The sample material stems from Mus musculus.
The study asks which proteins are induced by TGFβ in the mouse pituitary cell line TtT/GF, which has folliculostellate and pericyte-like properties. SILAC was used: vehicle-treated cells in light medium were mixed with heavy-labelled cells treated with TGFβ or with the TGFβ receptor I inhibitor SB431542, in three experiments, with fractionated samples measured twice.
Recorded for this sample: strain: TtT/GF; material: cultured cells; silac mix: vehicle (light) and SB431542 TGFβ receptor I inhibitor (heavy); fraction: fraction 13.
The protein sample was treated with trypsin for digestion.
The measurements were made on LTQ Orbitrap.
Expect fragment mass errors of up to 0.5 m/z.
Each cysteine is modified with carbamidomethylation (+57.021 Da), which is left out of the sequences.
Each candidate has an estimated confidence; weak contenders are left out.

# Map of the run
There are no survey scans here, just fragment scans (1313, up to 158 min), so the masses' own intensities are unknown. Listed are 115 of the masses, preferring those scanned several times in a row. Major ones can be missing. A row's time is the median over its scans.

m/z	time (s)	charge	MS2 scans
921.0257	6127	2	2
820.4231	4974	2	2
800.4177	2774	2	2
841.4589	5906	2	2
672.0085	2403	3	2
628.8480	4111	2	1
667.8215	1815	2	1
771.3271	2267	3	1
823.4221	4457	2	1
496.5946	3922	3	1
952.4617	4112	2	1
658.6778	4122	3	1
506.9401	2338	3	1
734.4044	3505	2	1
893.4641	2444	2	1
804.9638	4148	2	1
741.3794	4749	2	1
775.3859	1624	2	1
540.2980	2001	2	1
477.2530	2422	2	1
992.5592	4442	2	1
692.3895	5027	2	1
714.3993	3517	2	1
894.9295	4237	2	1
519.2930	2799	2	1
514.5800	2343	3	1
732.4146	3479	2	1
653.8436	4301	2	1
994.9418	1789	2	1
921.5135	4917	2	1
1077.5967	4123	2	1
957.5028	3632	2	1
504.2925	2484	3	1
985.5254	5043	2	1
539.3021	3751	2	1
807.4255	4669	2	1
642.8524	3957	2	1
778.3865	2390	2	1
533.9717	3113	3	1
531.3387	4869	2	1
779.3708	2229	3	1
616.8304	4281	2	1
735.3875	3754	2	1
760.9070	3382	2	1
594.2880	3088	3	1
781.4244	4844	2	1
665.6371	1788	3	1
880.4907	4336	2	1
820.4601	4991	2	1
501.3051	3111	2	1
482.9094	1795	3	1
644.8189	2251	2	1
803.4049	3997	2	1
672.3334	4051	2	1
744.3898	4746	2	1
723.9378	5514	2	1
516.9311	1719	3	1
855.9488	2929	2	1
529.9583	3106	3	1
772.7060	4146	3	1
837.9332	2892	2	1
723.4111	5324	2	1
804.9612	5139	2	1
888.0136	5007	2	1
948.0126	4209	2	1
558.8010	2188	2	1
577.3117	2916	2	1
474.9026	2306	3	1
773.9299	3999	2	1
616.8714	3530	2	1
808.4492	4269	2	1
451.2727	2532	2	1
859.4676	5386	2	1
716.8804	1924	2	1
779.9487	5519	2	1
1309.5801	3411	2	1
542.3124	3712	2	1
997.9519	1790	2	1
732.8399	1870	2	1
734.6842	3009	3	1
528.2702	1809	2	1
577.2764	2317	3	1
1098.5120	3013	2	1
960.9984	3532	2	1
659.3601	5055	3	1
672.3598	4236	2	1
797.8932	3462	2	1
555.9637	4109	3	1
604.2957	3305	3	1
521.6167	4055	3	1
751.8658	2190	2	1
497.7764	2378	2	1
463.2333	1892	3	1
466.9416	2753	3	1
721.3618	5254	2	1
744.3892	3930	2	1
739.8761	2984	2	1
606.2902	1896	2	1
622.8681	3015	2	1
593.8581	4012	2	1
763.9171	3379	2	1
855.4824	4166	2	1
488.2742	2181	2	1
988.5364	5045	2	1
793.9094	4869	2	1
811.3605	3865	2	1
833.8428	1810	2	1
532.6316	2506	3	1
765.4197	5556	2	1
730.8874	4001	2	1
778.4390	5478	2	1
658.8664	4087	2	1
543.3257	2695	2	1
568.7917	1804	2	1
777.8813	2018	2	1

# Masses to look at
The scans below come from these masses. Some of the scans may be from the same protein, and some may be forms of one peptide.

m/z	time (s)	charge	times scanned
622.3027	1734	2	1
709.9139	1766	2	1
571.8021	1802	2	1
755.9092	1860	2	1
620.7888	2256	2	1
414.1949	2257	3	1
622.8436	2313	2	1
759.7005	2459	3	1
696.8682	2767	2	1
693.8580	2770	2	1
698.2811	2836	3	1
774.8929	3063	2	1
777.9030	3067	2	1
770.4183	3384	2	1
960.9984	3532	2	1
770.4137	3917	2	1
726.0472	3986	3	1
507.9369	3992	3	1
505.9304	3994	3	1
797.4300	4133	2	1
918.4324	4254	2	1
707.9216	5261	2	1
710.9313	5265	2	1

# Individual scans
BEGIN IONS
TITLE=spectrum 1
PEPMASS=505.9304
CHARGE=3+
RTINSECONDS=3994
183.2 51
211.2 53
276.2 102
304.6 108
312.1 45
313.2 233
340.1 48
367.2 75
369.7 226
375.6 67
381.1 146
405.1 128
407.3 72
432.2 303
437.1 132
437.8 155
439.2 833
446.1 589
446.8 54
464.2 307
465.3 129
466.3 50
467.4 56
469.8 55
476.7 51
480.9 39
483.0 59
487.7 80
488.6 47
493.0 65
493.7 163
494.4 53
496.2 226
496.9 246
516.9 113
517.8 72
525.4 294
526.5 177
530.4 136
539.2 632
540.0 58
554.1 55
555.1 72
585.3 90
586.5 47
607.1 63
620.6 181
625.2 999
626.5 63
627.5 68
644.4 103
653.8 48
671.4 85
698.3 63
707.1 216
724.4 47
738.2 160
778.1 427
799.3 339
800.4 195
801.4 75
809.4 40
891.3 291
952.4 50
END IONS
Rank 1: NLHGDGIALWYTR
ID confidence: 0.99
Assignments: 276.2: y2 | 439.2: y3 | 625.2: y4 | 313.2: y4^2 | 738.2: y5 | 369.7: y5^2 | 809.4: y6 | 707.1: b7 | 778.1: b8 | 891.3: b9 | 446.1: b9^2 | 539.2: b10^2 | 620.6: b11^2 | 671.4: b12^2 | 607.1: y4-H2O | 437.1: b9-H2O^2 | 530.4: b10-H2O^2 | 405.1: y6^2 or b4-NH3

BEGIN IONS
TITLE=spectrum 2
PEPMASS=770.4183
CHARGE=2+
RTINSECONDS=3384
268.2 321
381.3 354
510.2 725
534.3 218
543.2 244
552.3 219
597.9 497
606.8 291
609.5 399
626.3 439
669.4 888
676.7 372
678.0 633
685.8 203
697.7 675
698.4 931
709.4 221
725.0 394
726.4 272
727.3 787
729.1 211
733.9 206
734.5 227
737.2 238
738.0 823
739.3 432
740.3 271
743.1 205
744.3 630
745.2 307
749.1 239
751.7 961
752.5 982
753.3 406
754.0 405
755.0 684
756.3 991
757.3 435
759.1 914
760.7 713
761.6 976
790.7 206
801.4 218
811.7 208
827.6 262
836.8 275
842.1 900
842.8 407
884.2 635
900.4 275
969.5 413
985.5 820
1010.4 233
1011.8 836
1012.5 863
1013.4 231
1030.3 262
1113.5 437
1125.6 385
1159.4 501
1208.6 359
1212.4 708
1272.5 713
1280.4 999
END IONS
Rank 1: AINQQTGAFVEISR[Label:13C(6)]
ID confidence: 0.99
Assignments: 268.2: y2 | 510.2: y4 | 756.3: y6 | 827.6: y7 | 985.5: y9 | 1113.5: y10 | 1030.3: b10 | 1159.4: b11 | 1272.5: b12 | 761.6: prec-H2O^2 | 757.3: y6 13C

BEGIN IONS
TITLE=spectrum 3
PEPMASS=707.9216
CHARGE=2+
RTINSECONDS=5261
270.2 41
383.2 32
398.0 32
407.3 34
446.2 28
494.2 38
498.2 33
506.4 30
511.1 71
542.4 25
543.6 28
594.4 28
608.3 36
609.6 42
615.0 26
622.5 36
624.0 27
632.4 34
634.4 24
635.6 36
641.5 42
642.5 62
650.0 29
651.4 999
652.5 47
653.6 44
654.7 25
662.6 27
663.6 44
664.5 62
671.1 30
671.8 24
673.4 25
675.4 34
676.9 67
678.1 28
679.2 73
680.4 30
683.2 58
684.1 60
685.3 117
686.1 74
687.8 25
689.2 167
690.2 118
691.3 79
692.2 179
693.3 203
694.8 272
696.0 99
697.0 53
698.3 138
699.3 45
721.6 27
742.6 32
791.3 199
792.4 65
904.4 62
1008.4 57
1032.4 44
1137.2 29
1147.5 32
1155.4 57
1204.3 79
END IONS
Rank 1: IPGDQIVSVVFIK
ID confidence: 0.99
Assignments: 692.2: y6 | 791.3: y7 | 904.4: y8 | 1032.4: y9 | 1147.5: y10 | 651.4: y12^2 | 511.1: b5 | 1008.4: b10 | 494.2: b5-NH3

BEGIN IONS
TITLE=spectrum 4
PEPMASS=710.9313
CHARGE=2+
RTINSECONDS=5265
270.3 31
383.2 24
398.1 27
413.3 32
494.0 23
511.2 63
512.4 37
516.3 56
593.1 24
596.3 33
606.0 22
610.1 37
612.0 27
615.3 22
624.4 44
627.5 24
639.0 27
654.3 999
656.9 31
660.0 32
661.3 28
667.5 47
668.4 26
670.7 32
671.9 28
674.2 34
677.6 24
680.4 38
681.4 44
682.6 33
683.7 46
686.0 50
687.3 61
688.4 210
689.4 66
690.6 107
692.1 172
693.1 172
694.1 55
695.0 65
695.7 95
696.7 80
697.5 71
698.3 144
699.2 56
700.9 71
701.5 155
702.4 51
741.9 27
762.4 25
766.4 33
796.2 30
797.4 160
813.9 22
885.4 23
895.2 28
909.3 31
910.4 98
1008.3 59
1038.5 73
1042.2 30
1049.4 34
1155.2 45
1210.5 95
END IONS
Against scan 3, the neutral mass is about 6.02 Da heavier. Shifted by that mass, divided by the ion's charge: that scan's y6 to 698.3, y7 to 797.4, y8 to 910.4, y9 to 1038.5, y12^2 to 654.3.
Rank 1: IPGDQIVSVVFIK[Label:13C(6)]
ID confidence: 0.99
Assignments: 698.3: y6 | 797.4: y7 | 910.4: y8 | 1038.5: y9 | 1210.5: y11 | 654.3: y12^2 | 383.2: b4 | 909.3: b9 | 680.4: y6-H2O | 494.0: b5-NH3 | 701.5: prec-H2O^2 | 699.2: y6 13C

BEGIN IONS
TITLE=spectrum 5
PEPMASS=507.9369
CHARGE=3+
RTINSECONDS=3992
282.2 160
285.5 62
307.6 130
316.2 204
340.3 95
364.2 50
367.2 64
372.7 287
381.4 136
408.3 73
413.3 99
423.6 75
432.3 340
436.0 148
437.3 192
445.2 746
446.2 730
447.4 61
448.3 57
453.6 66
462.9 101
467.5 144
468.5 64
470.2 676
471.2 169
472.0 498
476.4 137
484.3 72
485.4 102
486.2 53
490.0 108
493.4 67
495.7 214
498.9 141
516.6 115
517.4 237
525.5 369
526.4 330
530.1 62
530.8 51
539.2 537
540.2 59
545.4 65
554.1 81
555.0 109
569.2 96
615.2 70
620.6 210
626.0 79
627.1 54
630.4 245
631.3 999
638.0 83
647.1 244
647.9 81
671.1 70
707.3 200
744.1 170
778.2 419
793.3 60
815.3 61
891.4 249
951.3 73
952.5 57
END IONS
Compared with scan 1, this peptide measures about 6.02 Da heavier. Shared peaks include that scan's b7, b8, b9, b10^2 and b11^2. Moved by the same mass, divided by the ion's charge: that scan's y2 to 282.2, y3 to 445.2, y4 to 631.3, y4^2 to 316.2, y5^2 to 372.7.
Rank 1: NLHGDGIALWYTR[Label:13C(6)]
ID confidence: 0.99
Assignments: 282.2: y2 | 445.2: y3 | 631.3: y4 | 316.2: y4^2 | 372.7: y5^2 | 815.3: y6 | 408.3: y6^2 | 493.4: y8^2 | 432.3: y11^3 | 470.2: y12^3 | 707.3: b7 | 778.2: b8 | 891.4: b9 | 539.2: b10^2 | 620.6: b11^2 | 484.3: y8-H2O^2 | 437.3: b9-H2O^2

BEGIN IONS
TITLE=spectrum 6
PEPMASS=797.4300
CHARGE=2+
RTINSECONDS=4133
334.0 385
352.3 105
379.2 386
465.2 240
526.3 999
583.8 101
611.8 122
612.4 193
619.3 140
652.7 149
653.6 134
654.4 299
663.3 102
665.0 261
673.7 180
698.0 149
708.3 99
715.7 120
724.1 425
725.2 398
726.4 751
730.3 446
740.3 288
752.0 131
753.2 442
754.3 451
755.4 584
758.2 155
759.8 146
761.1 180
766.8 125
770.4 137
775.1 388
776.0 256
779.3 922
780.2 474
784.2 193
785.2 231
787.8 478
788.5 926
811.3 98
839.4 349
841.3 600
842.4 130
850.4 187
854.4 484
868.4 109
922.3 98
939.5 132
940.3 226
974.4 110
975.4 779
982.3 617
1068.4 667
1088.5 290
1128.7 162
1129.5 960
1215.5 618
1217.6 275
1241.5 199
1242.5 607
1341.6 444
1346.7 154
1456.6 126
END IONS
Rank 1: HDVLFQVTQFPTR[Label:13C(6)]
ID confidence: 0.99
Assignments: 379.2: y3 | 526.3: y4 | 654.4: y5 | 755.4: y6 | 854.4: y7 | 982.3: y8 | 1129.5: y9 | 1242.5: y10 | 1341.6: y11 | 1456.6: y12 | 352.3: b3 | 465.2: b4 | 612.4: b5 | 740.3: b6 | 839.4: b7 | 940.3: b8 | 1068.4: b9 | 1215.5: b10 | 334.0: b3-H2O | 922.3: b8-H2O | 788.5: prec-H2O^2

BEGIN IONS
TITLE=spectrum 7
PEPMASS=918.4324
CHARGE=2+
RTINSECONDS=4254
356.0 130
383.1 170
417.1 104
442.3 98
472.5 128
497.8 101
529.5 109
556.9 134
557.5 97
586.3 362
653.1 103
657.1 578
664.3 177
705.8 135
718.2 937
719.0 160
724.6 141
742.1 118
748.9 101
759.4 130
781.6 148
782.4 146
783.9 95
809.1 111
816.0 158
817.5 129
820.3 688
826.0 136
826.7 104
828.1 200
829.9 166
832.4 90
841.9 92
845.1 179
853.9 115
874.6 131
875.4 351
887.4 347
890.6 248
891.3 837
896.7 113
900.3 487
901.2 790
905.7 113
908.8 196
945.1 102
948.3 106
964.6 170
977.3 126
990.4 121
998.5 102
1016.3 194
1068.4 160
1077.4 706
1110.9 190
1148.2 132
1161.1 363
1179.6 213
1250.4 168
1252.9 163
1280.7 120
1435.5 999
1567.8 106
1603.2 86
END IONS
Rank 1: AISEPNFSVAYANMCR[Label:13C(6)]
ID confidence: 0.99
Assignments: 586.3: y4 | 657.1: y5 | 820.3: y6 | 891.3: y7 | 990.4: y8 | 1077.4: y9 | 1435.5: y12 | 718.2: y12^2 | 759.4: b7 | 1016.3: b10 | 1179.6: b11 | 1250.4: b12 | 383.1: b4-H2O | 998.5: b10-H2O

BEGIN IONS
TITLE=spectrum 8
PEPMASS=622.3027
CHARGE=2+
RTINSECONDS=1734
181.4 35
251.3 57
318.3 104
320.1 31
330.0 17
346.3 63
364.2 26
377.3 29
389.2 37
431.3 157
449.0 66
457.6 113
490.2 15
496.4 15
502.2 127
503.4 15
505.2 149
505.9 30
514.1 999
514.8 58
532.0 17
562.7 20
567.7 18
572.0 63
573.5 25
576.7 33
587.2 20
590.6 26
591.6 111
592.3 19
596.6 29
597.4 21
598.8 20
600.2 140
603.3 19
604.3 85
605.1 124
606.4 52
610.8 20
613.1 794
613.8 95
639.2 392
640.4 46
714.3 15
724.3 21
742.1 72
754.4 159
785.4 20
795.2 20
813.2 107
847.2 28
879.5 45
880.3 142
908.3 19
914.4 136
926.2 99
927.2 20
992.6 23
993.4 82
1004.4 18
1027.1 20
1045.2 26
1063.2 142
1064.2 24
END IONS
Rank 1: TDLCDHALHR[Label:13C(6)]
ID confidence: 0.99
Assignments: 318.3: y2 | 431.3: y3 | 502.2: y4 | 639.2: y5 | 320.1: y5^2 | 754.4: y6 | 914.4: y7 | 457.6: y7^2 | 514.1: y8^2 | 605.1: b5 | 742.1: b6 | 813.2: b7 | 926.2: b8 | 1063.2: b9 | 505.2: y8-H2O^2 | 587.2: b5-H2O | 724.3: b6-H2O | 613.1: prec-H2O^2 | 503.4: y4 13C | 640.4: y5 13C | 927.2: b8 13C | 1064.2: b9 13C

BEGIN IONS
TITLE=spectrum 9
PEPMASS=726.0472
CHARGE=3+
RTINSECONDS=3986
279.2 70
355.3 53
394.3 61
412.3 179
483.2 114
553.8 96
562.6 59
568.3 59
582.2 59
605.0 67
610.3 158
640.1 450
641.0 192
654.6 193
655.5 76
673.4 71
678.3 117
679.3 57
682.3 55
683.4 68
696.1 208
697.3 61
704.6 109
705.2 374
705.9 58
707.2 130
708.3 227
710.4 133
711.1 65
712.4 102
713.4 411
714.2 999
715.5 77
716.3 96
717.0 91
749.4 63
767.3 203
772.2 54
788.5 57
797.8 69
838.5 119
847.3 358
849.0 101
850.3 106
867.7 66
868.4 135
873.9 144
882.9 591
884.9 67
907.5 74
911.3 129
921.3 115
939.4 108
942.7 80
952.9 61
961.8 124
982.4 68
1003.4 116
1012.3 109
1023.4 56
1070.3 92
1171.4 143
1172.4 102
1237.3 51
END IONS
Rank 1: CLAVHPDMVTIATGQVAGTTK[Label:13C(6)]
ID confidence: 0.98
Assignments: 412.3: y4 | 483.2: y5 | 582.2: y6 | 710.4: y7 | 767.3: y8 | 868.4: y9 | 939.4: y10 | 678.3: b6 | 1023.4: b9 | 562.6: b10^2 | 654.6: b12^2 | 705.2: b13^2 | 797.8: b15^2 | 847.3: b16^2 | 882.9: b17^2 | 911.3: b18^2 | 961.8: b19^2 | 1012.3: b20^2 | 749.4: y8-H2O | 568.3: y12-H2O^2 | 683.4: y14-H2O^2 | 553.8: b10-H2O^2 | 610.3: b11-H2O^2 | 838.5: b16-H2O^2 | 873.9: b17-H2O^2 | 952.9: b19-H2O^2 | 679.3: b6 13C

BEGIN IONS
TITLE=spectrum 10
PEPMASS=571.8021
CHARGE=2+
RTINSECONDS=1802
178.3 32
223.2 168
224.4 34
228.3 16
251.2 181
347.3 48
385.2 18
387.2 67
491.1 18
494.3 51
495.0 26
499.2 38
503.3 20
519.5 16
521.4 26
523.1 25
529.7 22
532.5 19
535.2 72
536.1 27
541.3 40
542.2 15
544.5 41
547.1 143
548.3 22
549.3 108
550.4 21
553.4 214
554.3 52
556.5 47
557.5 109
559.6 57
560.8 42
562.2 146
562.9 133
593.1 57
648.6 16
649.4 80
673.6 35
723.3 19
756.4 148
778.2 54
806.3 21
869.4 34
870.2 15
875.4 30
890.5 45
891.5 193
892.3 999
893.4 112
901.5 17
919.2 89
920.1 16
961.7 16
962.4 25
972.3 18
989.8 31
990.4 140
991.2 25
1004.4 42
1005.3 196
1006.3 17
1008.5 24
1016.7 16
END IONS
Rank 1: HINEVYYAK[Label:13C(6)]
ID confidence: 0.99
Assignments: 387.2: y3 | 649.4: y5 | 778.2: y6 | 892.3: y7 | 1005.3: y8 | 503.3: y8^2 | 251.2: b2 | 494.3: b4 | 593.1: b5 | 756.4: b6 | 919.2: b7 | 990.4: b8 | 875.4: y7-NH3 | 223.2: a2 | 891.5: a7 | 962.4: a8 | 893.4: y7 13C | 920.1: b7 13C | 1006.3: y8 13C

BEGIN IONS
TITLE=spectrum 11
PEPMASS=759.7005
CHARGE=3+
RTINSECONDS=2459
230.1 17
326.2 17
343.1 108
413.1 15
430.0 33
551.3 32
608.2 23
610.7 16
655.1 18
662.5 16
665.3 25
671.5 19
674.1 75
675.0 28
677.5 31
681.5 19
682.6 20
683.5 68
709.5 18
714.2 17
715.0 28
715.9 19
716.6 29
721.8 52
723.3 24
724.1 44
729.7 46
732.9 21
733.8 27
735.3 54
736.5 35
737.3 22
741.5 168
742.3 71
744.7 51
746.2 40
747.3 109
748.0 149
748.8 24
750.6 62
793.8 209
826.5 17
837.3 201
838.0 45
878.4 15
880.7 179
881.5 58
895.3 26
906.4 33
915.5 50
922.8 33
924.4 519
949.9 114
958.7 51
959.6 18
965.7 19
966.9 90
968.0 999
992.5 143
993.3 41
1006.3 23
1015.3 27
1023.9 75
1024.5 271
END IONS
Rank 1: NDLSSSSGSLNLSHGSSSLEHR[Label:13C(6)]
ID confidence: 0.99
Assignments: 665.3: y12^2 | 793.8: y15^2 | 837.3: y16^2 | 880.7: y17^2 | 924.4: y18^2 | 968.0: y19^2 | 1024.5: y20^2 | 343.1: b3 | 748.0: b8

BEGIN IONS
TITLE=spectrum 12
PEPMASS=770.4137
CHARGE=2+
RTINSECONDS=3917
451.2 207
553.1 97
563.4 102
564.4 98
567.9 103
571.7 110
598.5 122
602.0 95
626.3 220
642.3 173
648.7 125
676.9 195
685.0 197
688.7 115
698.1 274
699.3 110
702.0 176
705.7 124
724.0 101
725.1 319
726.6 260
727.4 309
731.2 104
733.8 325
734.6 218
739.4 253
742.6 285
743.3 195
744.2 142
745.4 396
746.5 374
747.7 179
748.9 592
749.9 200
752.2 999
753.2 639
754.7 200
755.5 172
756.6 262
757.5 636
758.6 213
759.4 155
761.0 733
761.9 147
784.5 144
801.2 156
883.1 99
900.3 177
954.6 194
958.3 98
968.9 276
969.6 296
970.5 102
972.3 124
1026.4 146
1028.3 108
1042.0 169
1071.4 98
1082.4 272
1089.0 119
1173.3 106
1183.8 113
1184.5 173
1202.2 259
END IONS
Rank 1: AGDTLSGTCLLIANK[Label:13C(6)]
ID confidence: 0.98
Assignments: 451.2: y4 | 1082.4: y10 | 598.5: y11^2 | 958.3: b10-H2O | 1071.4: b11-H2O | 1184.5: b12-H2O | 761.0: prec-H2O^2

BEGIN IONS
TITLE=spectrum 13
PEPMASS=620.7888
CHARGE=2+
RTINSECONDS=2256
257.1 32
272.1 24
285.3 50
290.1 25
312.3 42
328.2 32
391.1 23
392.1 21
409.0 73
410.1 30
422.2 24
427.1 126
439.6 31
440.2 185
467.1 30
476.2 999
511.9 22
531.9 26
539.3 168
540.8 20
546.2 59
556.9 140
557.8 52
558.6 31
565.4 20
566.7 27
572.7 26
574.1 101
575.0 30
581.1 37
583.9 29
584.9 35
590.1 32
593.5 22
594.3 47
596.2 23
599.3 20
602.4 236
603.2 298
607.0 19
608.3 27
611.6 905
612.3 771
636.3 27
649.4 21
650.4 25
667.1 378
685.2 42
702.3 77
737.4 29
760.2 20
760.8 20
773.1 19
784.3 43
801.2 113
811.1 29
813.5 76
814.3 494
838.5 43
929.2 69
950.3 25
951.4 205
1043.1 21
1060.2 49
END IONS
Rank 1: CEHFQVQMR[Label:13C(6)]
ID confidence: 0.99
Assignments: 440.2: y3 | 539.3: y4 | 667.1: y5 | 814.3: y6 | 951.4: y7 | 476.2: y7^2 | 290.1: b2 | 427.1: b3 | 574.1: b4 | 702.3: b5 | 801.2: b6 | 929.2: b7 | 1060.2: b8 | 422.2: y3-H2O | 272.1: b2-H2O | 409.0: b3-H2O | 685.2: b5-NH3 | 784.3: b6-NH3 | 611.6: prec-H2O^2 | 575.0: b4 13C

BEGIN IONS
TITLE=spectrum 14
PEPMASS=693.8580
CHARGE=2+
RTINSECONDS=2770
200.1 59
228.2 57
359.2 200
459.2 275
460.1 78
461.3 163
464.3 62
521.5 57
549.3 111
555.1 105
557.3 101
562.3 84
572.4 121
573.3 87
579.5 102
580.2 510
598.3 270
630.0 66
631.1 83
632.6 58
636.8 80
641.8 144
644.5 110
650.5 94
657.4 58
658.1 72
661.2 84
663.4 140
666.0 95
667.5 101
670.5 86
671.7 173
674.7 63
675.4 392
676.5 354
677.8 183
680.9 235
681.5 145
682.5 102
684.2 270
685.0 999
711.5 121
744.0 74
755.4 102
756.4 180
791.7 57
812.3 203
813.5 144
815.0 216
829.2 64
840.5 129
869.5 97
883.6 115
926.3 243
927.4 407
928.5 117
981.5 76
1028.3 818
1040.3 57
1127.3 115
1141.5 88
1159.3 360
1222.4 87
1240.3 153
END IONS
Rank 1: NLMTSEIHNTVK
ID confidence: 0.99
Assignments: 461.3: y4 | 598.3: y5 | 711.5: y6 | 840.5: y7 | 927.4: y8 | 464.3: y8^2 | 1028.3: y9 | 1159.3: y10 | 580.2: y10^2 | 636.8: y11^2 | 359.2: b3 | 926.3: b8 | 1040.3: b9 | 1141.5: b10 | 658.1: b6-H2O | 200.1: a2 | 685.0: prec-H2O^2 | 928.5: y8 13C

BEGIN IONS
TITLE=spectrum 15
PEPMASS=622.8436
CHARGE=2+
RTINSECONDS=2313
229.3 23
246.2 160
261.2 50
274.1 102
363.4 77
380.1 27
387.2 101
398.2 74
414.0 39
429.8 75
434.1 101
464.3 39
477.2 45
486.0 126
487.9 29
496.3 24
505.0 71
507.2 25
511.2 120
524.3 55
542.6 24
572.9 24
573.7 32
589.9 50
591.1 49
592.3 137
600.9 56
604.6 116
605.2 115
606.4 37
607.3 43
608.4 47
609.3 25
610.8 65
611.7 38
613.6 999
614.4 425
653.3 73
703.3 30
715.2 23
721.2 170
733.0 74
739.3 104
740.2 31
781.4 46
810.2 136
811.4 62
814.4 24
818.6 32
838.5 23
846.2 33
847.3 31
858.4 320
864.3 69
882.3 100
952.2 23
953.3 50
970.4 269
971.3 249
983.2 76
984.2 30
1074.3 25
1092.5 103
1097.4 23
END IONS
Rank 1: CLIHEGATPIK[Label:13C(6)]
ID confidence: 0.99
Assignments: 363.4: y3 | 464.3: y4 | 592.3: y6 | 721.2: y7 | 858.4: y8 | 274.1: b2 | 387.2: b3 | 524.3: b4 | 653.3: b5 | 781.4: b7 | 882.3: b8 | 1092.5: b10 | 703.3: y7-H2O | 864.3: b8-H2O | 246.2: a2 | 496.3: a4 | 613.6: prec-H2O^2

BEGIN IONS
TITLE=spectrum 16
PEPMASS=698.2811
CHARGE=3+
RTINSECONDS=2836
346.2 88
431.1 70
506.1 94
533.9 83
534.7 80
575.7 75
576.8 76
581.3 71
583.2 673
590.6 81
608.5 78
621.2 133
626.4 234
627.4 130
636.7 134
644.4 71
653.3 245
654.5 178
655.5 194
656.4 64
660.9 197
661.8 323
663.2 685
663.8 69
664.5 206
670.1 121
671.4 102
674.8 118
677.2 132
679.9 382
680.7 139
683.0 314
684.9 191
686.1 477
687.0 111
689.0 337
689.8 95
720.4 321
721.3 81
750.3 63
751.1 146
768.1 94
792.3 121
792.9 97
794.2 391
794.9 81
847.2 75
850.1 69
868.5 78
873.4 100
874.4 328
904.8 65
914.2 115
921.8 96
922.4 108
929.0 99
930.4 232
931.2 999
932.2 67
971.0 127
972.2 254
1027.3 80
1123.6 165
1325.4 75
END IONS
Rank 1: CANCFDCPGCMHTLSTR[Label:13C(6)]
ID confidence: 0.98
Assignments: 720.4: y6 | 1325.4: y11 | 663.2: y11^2 | 794.2: y13^2 | 874.4: y14^2 | 931.2: y15^2 | 346.2: b3 | 506.1: b4 | 653.3: b5 | 768.1: b6 | 922.4: y15-H2O^2 | 750.3: b6-H2O | 751.1: b6-NH3 | 583.2: y5 or y10^2 | 721.3: y6 13C

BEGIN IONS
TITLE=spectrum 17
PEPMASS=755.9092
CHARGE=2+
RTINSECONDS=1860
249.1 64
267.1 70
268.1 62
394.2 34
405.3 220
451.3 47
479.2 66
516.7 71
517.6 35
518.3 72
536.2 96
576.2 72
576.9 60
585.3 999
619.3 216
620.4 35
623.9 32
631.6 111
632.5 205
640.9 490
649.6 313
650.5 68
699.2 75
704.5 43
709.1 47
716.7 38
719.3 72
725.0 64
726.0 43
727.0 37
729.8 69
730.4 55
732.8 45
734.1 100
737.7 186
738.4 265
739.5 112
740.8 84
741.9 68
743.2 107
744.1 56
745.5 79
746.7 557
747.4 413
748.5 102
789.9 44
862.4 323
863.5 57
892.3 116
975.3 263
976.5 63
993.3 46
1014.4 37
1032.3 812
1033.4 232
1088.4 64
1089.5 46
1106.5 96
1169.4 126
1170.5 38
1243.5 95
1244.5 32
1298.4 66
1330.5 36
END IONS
Rank 1: LVEHGLNETIHSR[Label:13C(6)]
ID confidence: 0.99
Assignments: 405.3: y3 | 619.3: y5 | 862.4: y7 | 1032.3: y9 | 516.7: y9^2 | 1169.4: y10 | 585.3: y10^2 | 1298.4: y11 | 699.2: y12^2 | 479.2: b4 | 536.2: b5 | 892.3: b8 | 993.3: b9 | 1106.5: b10 | 1243.5: b11 | 1330.5: b12 | 730.4: y6-H2O | 1014.4: y9-H2O | 640.9: y11-H2O^2 | 745.5: b7-H2O | 1088.4: b10-H2O | 451.3: a4 | 649.6: y11^2 or b6 | 975.3: y8 or b9-H2O | 746.7: prec-H2O^2 | 620.4: y5 13C | 863.5: y7 13C | 1033.4: y9 13C | 1170.5: y10 13C | 1244.5: b11 13C

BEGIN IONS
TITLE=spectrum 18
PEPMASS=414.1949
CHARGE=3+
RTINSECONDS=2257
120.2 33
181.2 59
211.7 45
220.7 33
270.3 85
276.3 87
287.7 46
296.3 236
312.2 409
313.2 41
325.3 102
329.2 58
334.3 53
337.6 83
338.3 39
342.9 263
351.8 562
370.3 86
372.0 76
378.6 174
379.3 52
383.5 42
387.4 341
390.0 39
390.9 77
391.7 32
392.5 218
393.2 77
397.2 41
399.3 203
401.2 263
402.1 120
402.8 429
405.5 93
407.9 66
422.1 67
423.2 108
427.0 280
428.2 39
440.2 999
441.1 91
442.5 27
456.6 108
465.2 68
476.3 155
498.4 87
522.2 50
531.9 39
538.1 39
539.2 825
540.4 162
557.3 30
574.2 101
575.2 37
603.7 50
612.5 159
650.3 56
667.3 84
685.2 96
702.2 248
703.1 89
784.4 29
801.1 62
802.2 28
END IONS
The same neutral mass as scan 13, at another charge and at about the same time. Recurring here: that scan's b3, b4, b5, y3, y4, y5 and y7^2.
Rank 1: CEHFQVQMR[Label:13C(6)]
ID confidence: 0.99
Assignments: 312.2: y2 | 440.2: y3 | 539.2: y4 | 270.3: y4^2 | 667.3: y5 | 334.3: y5^2 | 476.3: y7^2 | 427.0: b3 | 574.2: b4 | 287.7: b4^2 | 702.2: b5 | 351.8: b5^2 | 401.2: b6^2 | 465.2: b7^2 | 422.1: y3-H2O | 423.2: y3-NH3 | 685.2: b5-NH3 | 428.2: b3 13C | 441.1: y3 13C | 540.4: y4 13C | 575.2: b4 13C | 703.1: b5 13C

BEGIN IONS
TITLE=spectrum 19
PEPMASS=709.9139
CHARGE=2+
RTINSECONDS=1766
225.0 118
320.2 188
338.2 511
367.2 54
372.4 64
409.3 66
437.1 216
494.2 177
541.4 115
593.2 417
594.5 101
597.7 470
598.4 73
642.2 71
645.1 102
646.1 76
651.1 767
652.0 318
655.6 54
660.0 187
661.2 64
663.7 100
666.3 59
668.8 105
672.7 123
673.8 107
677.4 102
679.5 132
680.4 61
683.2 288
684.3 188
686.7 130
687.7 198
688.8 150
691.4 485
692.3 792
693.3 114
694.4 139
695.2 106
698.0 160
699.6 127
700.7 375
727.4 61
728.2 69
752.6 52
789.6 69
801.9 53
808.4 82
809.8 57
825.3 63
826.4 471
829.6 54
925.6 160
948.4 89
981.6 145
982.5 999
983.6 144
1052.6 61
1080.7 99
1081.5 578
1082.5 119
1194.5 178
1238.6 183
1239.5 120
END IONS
Rank 1: SHLVGVK[Label:13C(6)]PVEADR[Label:13C(6)]
ID confidence: 0.99
Assignments: 367.2: y3 | 692.3: y6 | 826.4: y7 | 982.5: y9 | 1081.5: y10 | 541.4: y10^2 | 1194.5: y11 | 597.7: y11^2 | 666.3: y12^2 | 225.0: b2 | 338.2: b3 | 437.1: b4 | 494.2: b5 | 593.2: b6 | 727.4: b7 | 1052.6: b10 | 1238.6: b12 | 808.4: y7-H2O | 320.2: b3-H2O | 409.3: a4 | 700.7: prec-H2O^2 | 693.3: y6 13C | 983.6: y9 13C | 1082.5: y10 13C | 1239.5: b12 13C

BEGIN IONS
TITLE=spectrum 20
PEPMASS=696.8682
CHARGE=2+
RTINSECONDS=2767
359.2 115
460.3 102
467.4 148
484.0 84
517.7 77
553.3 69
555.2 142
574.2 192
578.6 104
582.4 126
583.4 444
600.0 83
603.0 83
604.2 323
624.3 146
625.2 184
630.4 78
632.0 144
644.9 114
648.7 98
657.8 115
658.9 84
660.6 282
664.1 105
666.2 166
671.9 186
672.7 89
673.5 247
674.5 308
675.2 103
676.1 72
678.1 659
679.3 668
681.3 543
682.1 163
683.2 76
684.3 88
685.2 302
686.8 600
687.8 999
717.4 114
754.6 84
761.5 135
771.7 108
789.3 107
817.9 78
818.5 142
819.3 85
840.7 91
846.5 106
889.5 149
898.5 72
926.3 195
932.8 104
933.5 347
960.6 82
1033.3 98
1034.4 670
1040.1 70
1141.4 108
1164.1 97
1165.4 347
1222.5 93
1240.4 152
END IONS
Compared with scan 14, the neutral mass is about 6.02 Da heavier. Shared peaks include scan 14's b8 and b10. Moved by the same mass: scan 14's y5 to 604.2, y6 to 717.4, y8 to 933.5, y9 to 1034.4, y10 to 1165.4.
Rank 1: NLMTSEIHNTVK[Label:13C(6)]
ID confidence: 0.99
Assignments: 604.2: y5 | 717.4: y6 | 933.5: y8 | 1034.4: y9 | 517.7: y9^2 | 1165.4: y10 | 583.4: y10^2 | 676.1: b6 | 789.3: b7 | 926.3: b8 | 1141.4: b10 | 1240.4: b11 | 1222.5: b11-H2O | 359.2: b3 or y6^2 | 687.8: prec-H2O^2

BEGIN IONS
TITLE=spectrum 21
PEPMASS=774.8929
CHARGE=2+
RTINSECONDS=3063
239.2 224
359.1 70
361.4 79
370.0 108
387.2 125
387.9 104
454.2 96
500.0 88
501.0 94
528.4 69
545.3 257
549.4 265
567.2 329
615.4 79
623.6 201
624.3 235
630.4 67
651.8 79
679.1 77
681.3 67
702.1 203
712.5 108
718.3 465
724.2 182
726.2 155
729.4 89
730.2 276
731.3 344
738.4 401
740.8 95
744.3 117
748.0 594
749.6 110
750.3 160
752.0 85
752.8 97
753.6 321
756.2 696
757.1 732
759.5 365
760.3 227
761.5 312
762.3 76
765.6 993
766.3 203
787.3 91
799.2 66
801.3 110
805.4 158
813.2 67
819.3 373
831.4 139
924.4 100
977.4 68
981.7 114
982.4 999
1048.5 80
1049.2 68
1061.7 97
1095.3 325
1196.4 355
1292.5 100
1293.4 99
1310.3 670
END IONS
Rank 1: THNTLYTPEMLTK
ID confidence: 0.99
Assignments: 718.3: y6 | 819.3: y7 | 982.4: y8 | 1095.3: y9 | 1196.4: y10 | 724.2: y12^2 | 239.2: b2 | 454.2: b4 | 567.2: b5 | 730.2: b6 | 831.4: b7 | 801.3: y7-H2O | 1292.5: y11-H2O | 813.2: b7-H2O | 765.6: prec-H2O^2 | 1293.4: y11-H2O 13C

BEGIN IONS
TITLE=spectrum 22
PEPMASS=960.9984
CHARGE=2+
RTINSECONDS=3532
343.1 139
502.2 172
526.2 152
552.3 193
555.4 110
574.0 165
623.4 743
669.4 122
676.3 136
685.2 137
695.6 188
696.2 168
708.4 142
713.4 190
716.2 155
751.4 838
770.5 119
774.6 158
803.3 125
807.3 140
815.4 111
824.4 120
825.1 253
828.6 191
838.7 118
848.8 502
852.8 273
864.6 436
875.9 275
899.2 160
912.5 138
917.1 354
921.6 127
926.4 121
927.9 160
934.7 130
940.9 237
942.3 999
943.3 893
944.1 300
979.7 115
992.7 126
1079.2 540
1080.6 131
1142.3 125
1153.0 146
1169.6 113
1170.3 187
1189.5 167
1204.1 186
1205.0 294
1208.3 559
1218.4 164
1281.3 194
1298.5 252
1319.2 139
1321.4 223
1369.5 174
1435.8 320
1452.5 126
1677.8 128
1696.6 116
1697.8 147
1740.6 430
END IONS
Rank 1: GINSNNLESQLQATQAAR[Label:13C(6)]
ID confidence: 0.99
Assignments: 552.3: y5 | 623.4: y6 | 751.4: y7 | 864.6: y8 | 992.7: y9 | 1079.2: y10 | 1208.3: y11 | 1321.4: y12 | 1435.8: y13 | 875.9: y16^2 | 713.4: b7 | 1298.5: b12 | 1369.5: b13 | 1740.6: b17 | 696.2: b7-NH3 | 824.4: b8-H2O | 825.1: b8-NH3 | 912.5: b9-NH3 | 1452.5: b14-H2O | 685.2: a7

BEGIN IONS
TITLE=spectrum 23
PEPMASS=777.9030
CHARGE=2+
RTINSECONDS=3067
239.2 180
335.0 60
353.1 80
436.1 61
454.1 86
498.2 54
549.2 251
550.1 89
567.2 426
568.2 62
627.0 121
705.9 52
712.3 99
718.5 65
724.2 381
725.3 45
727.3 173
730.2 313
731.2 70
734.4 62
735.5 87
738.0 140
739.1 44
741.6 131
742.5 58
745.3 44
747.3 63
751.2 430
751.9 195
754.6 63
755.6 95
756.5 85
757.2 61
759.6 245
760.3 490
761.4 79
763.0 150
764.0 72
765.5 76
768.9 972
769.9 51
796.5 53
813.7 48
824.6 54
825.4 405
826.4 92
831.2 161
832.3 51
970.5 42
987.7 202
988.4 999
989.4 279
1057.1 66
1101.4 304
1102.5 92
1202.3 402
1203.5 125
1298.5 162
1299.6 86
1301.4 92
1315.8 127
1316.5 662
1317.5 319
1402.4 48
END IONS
Relative to scan 21, the neutral mass is about 6.02 Da heavier. The peaks in common include that scan's b2, b4, b5, b6 and b7. Moved by the same mass: that scan's y6 to 724.2, y7 to 825.4, y8 to 988.4, y9 to 1101.4, y10 to 1202.3.
Rank 1: THNTLYTPEMLTK[Label:13C(6)]
ID confidence: 0.99
Assignments: 498.2: y4 | 627.0: y5 | 724.2: y6 | 825.4: y7 | 988.4: y8 | 1101.4: y9 | 1202.3: y10 | 1316.5: y11 | 727.3: y12^2 | 239.2: b2 | 353.1: b3 | 454.1: b4 | 567.2: b5 | 730.2: b6 | 831.2: b7 | 1301.4: b11 | 1402.4: b12 | 970.5: y8-H2O | 1298.5: y11-H2O | 335.0: b3-H2O | 436.1: b4-H2O | 549.2: b5-H2O | 712.3: b6-H2O | 768.9: prec-H2O^2 | 568.2: b5 13C | 725.3: y6 13C | 731.2: b6 13C | 826.4: y7 13C | 832.3: b7 13C | 989.4: y8 13C | 1102.5: y9 13C | 1203.5: y10 13C | 1299.6: y11-H2O 13C | 1317.5: y11 13C

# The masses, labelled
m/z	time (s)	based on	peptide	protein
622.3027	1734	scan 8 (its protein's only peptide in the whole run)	TDLCDHALHR[Label:13C(6)]	Cnpy2 (rests on one peptide)
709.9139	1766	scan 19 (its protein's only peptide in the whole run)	SHLVGVK[Label:13C(6)]PVEADR[Label:13C(6)]	Sec16a (rests on one peptide)
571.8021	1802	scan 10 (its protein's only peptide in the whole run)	HINEVYYAK[Label:13C(6)]	Dyrk1a (or a close relative) (rests on one peptide)
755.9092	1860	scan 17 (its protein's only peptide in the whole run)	LVEHGLNETIHSR[Label:13C(6)]	Nup54 (rests on one peptide)
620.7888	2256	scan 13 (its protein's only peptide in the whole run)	CEHFQVQMR[Label:13C(6)]	Cyp1a1 (rests on one peptide)
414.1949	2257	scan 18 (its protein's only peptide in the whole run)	CEHFQVQMR[Label:13C(6)]	Cyp1a1 (rests on one peptide)
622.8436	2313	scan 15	CLIHEGATPIK[Label:13C(6)]	a variant or close relative of Hspg2
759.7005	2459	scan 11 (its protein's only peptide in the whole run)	NDLSSSSGSLNLSHGSSSLEHR[Label:13C(6)]	Arhgef10 (rests on one peptide)
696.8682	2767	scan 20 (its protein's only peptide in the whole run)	NLMTSEIHNTVK[Label:13C(6)]	Zw10 (rests on one peptide)
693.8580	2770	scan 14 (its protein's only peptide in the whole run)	NLMTSEIHNTVK	Zw10 (rests on one peptide)
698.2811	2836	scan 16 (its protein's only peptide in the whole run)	CANCFDCPGCMHTLSTR[Label:13C(6)]	Dctn4 (rests on one peptide)
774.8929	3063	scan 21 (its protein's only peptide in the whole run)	THNTLYTPEMLTK	Xpo5 (rests on one peptide)
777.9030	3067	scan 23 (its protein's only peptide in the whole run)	THNTLYTPEMLTK[Label:13C(6)]	Xpo5 (rests on one peptide)
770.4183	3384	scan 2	AINQQTGAFVEISR[Label:13C(6)]	Khsrp
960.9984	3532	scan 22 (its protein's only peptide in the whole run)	GINSNNLESQLQATQAAR[Label:13C(6)]	Kpna2 (rests on one peptide)
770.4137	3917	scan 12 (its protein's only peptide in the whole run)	AGDTLSGTCLLIANK[Label:13C(6)]	Carm1 (rests on one peptide)
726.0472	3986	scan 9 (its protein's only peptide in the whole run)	CLAVHPDMVTIATGQVAGTTK[Label:13C(6)]	Eml2 (rests on one peptide)
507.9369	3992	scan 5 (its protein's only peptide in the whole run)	NLHGDGIALWYTR[Label:13C(6)]	Lman2 (rests on one peptide)
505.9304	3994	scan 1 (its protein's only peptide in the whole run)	NLHGDGIALWYTR	Lman2 (rests on one peptide)
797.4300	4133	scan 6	HDVLFQVTQFPTR[Label:13C(6)]	Cspg4
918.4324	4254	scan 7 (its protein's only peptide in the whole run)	AISEPNFSVAYANMCR[Label:13C(6)]	Eif4g1 (rests on one peptide)
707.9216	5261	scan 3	IPGDQIVSVVFIK	Hspg2
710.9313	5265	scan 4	IPGDQIVSVVFIK[Label:13C(6)]	Hspg2

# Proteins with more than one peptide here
- Scans 3, 4 and 15: 2 peptides of Basement membrane-specific heparan sulfate proteoglycan core protein (Hspg2, Q05793) or of its close relatives.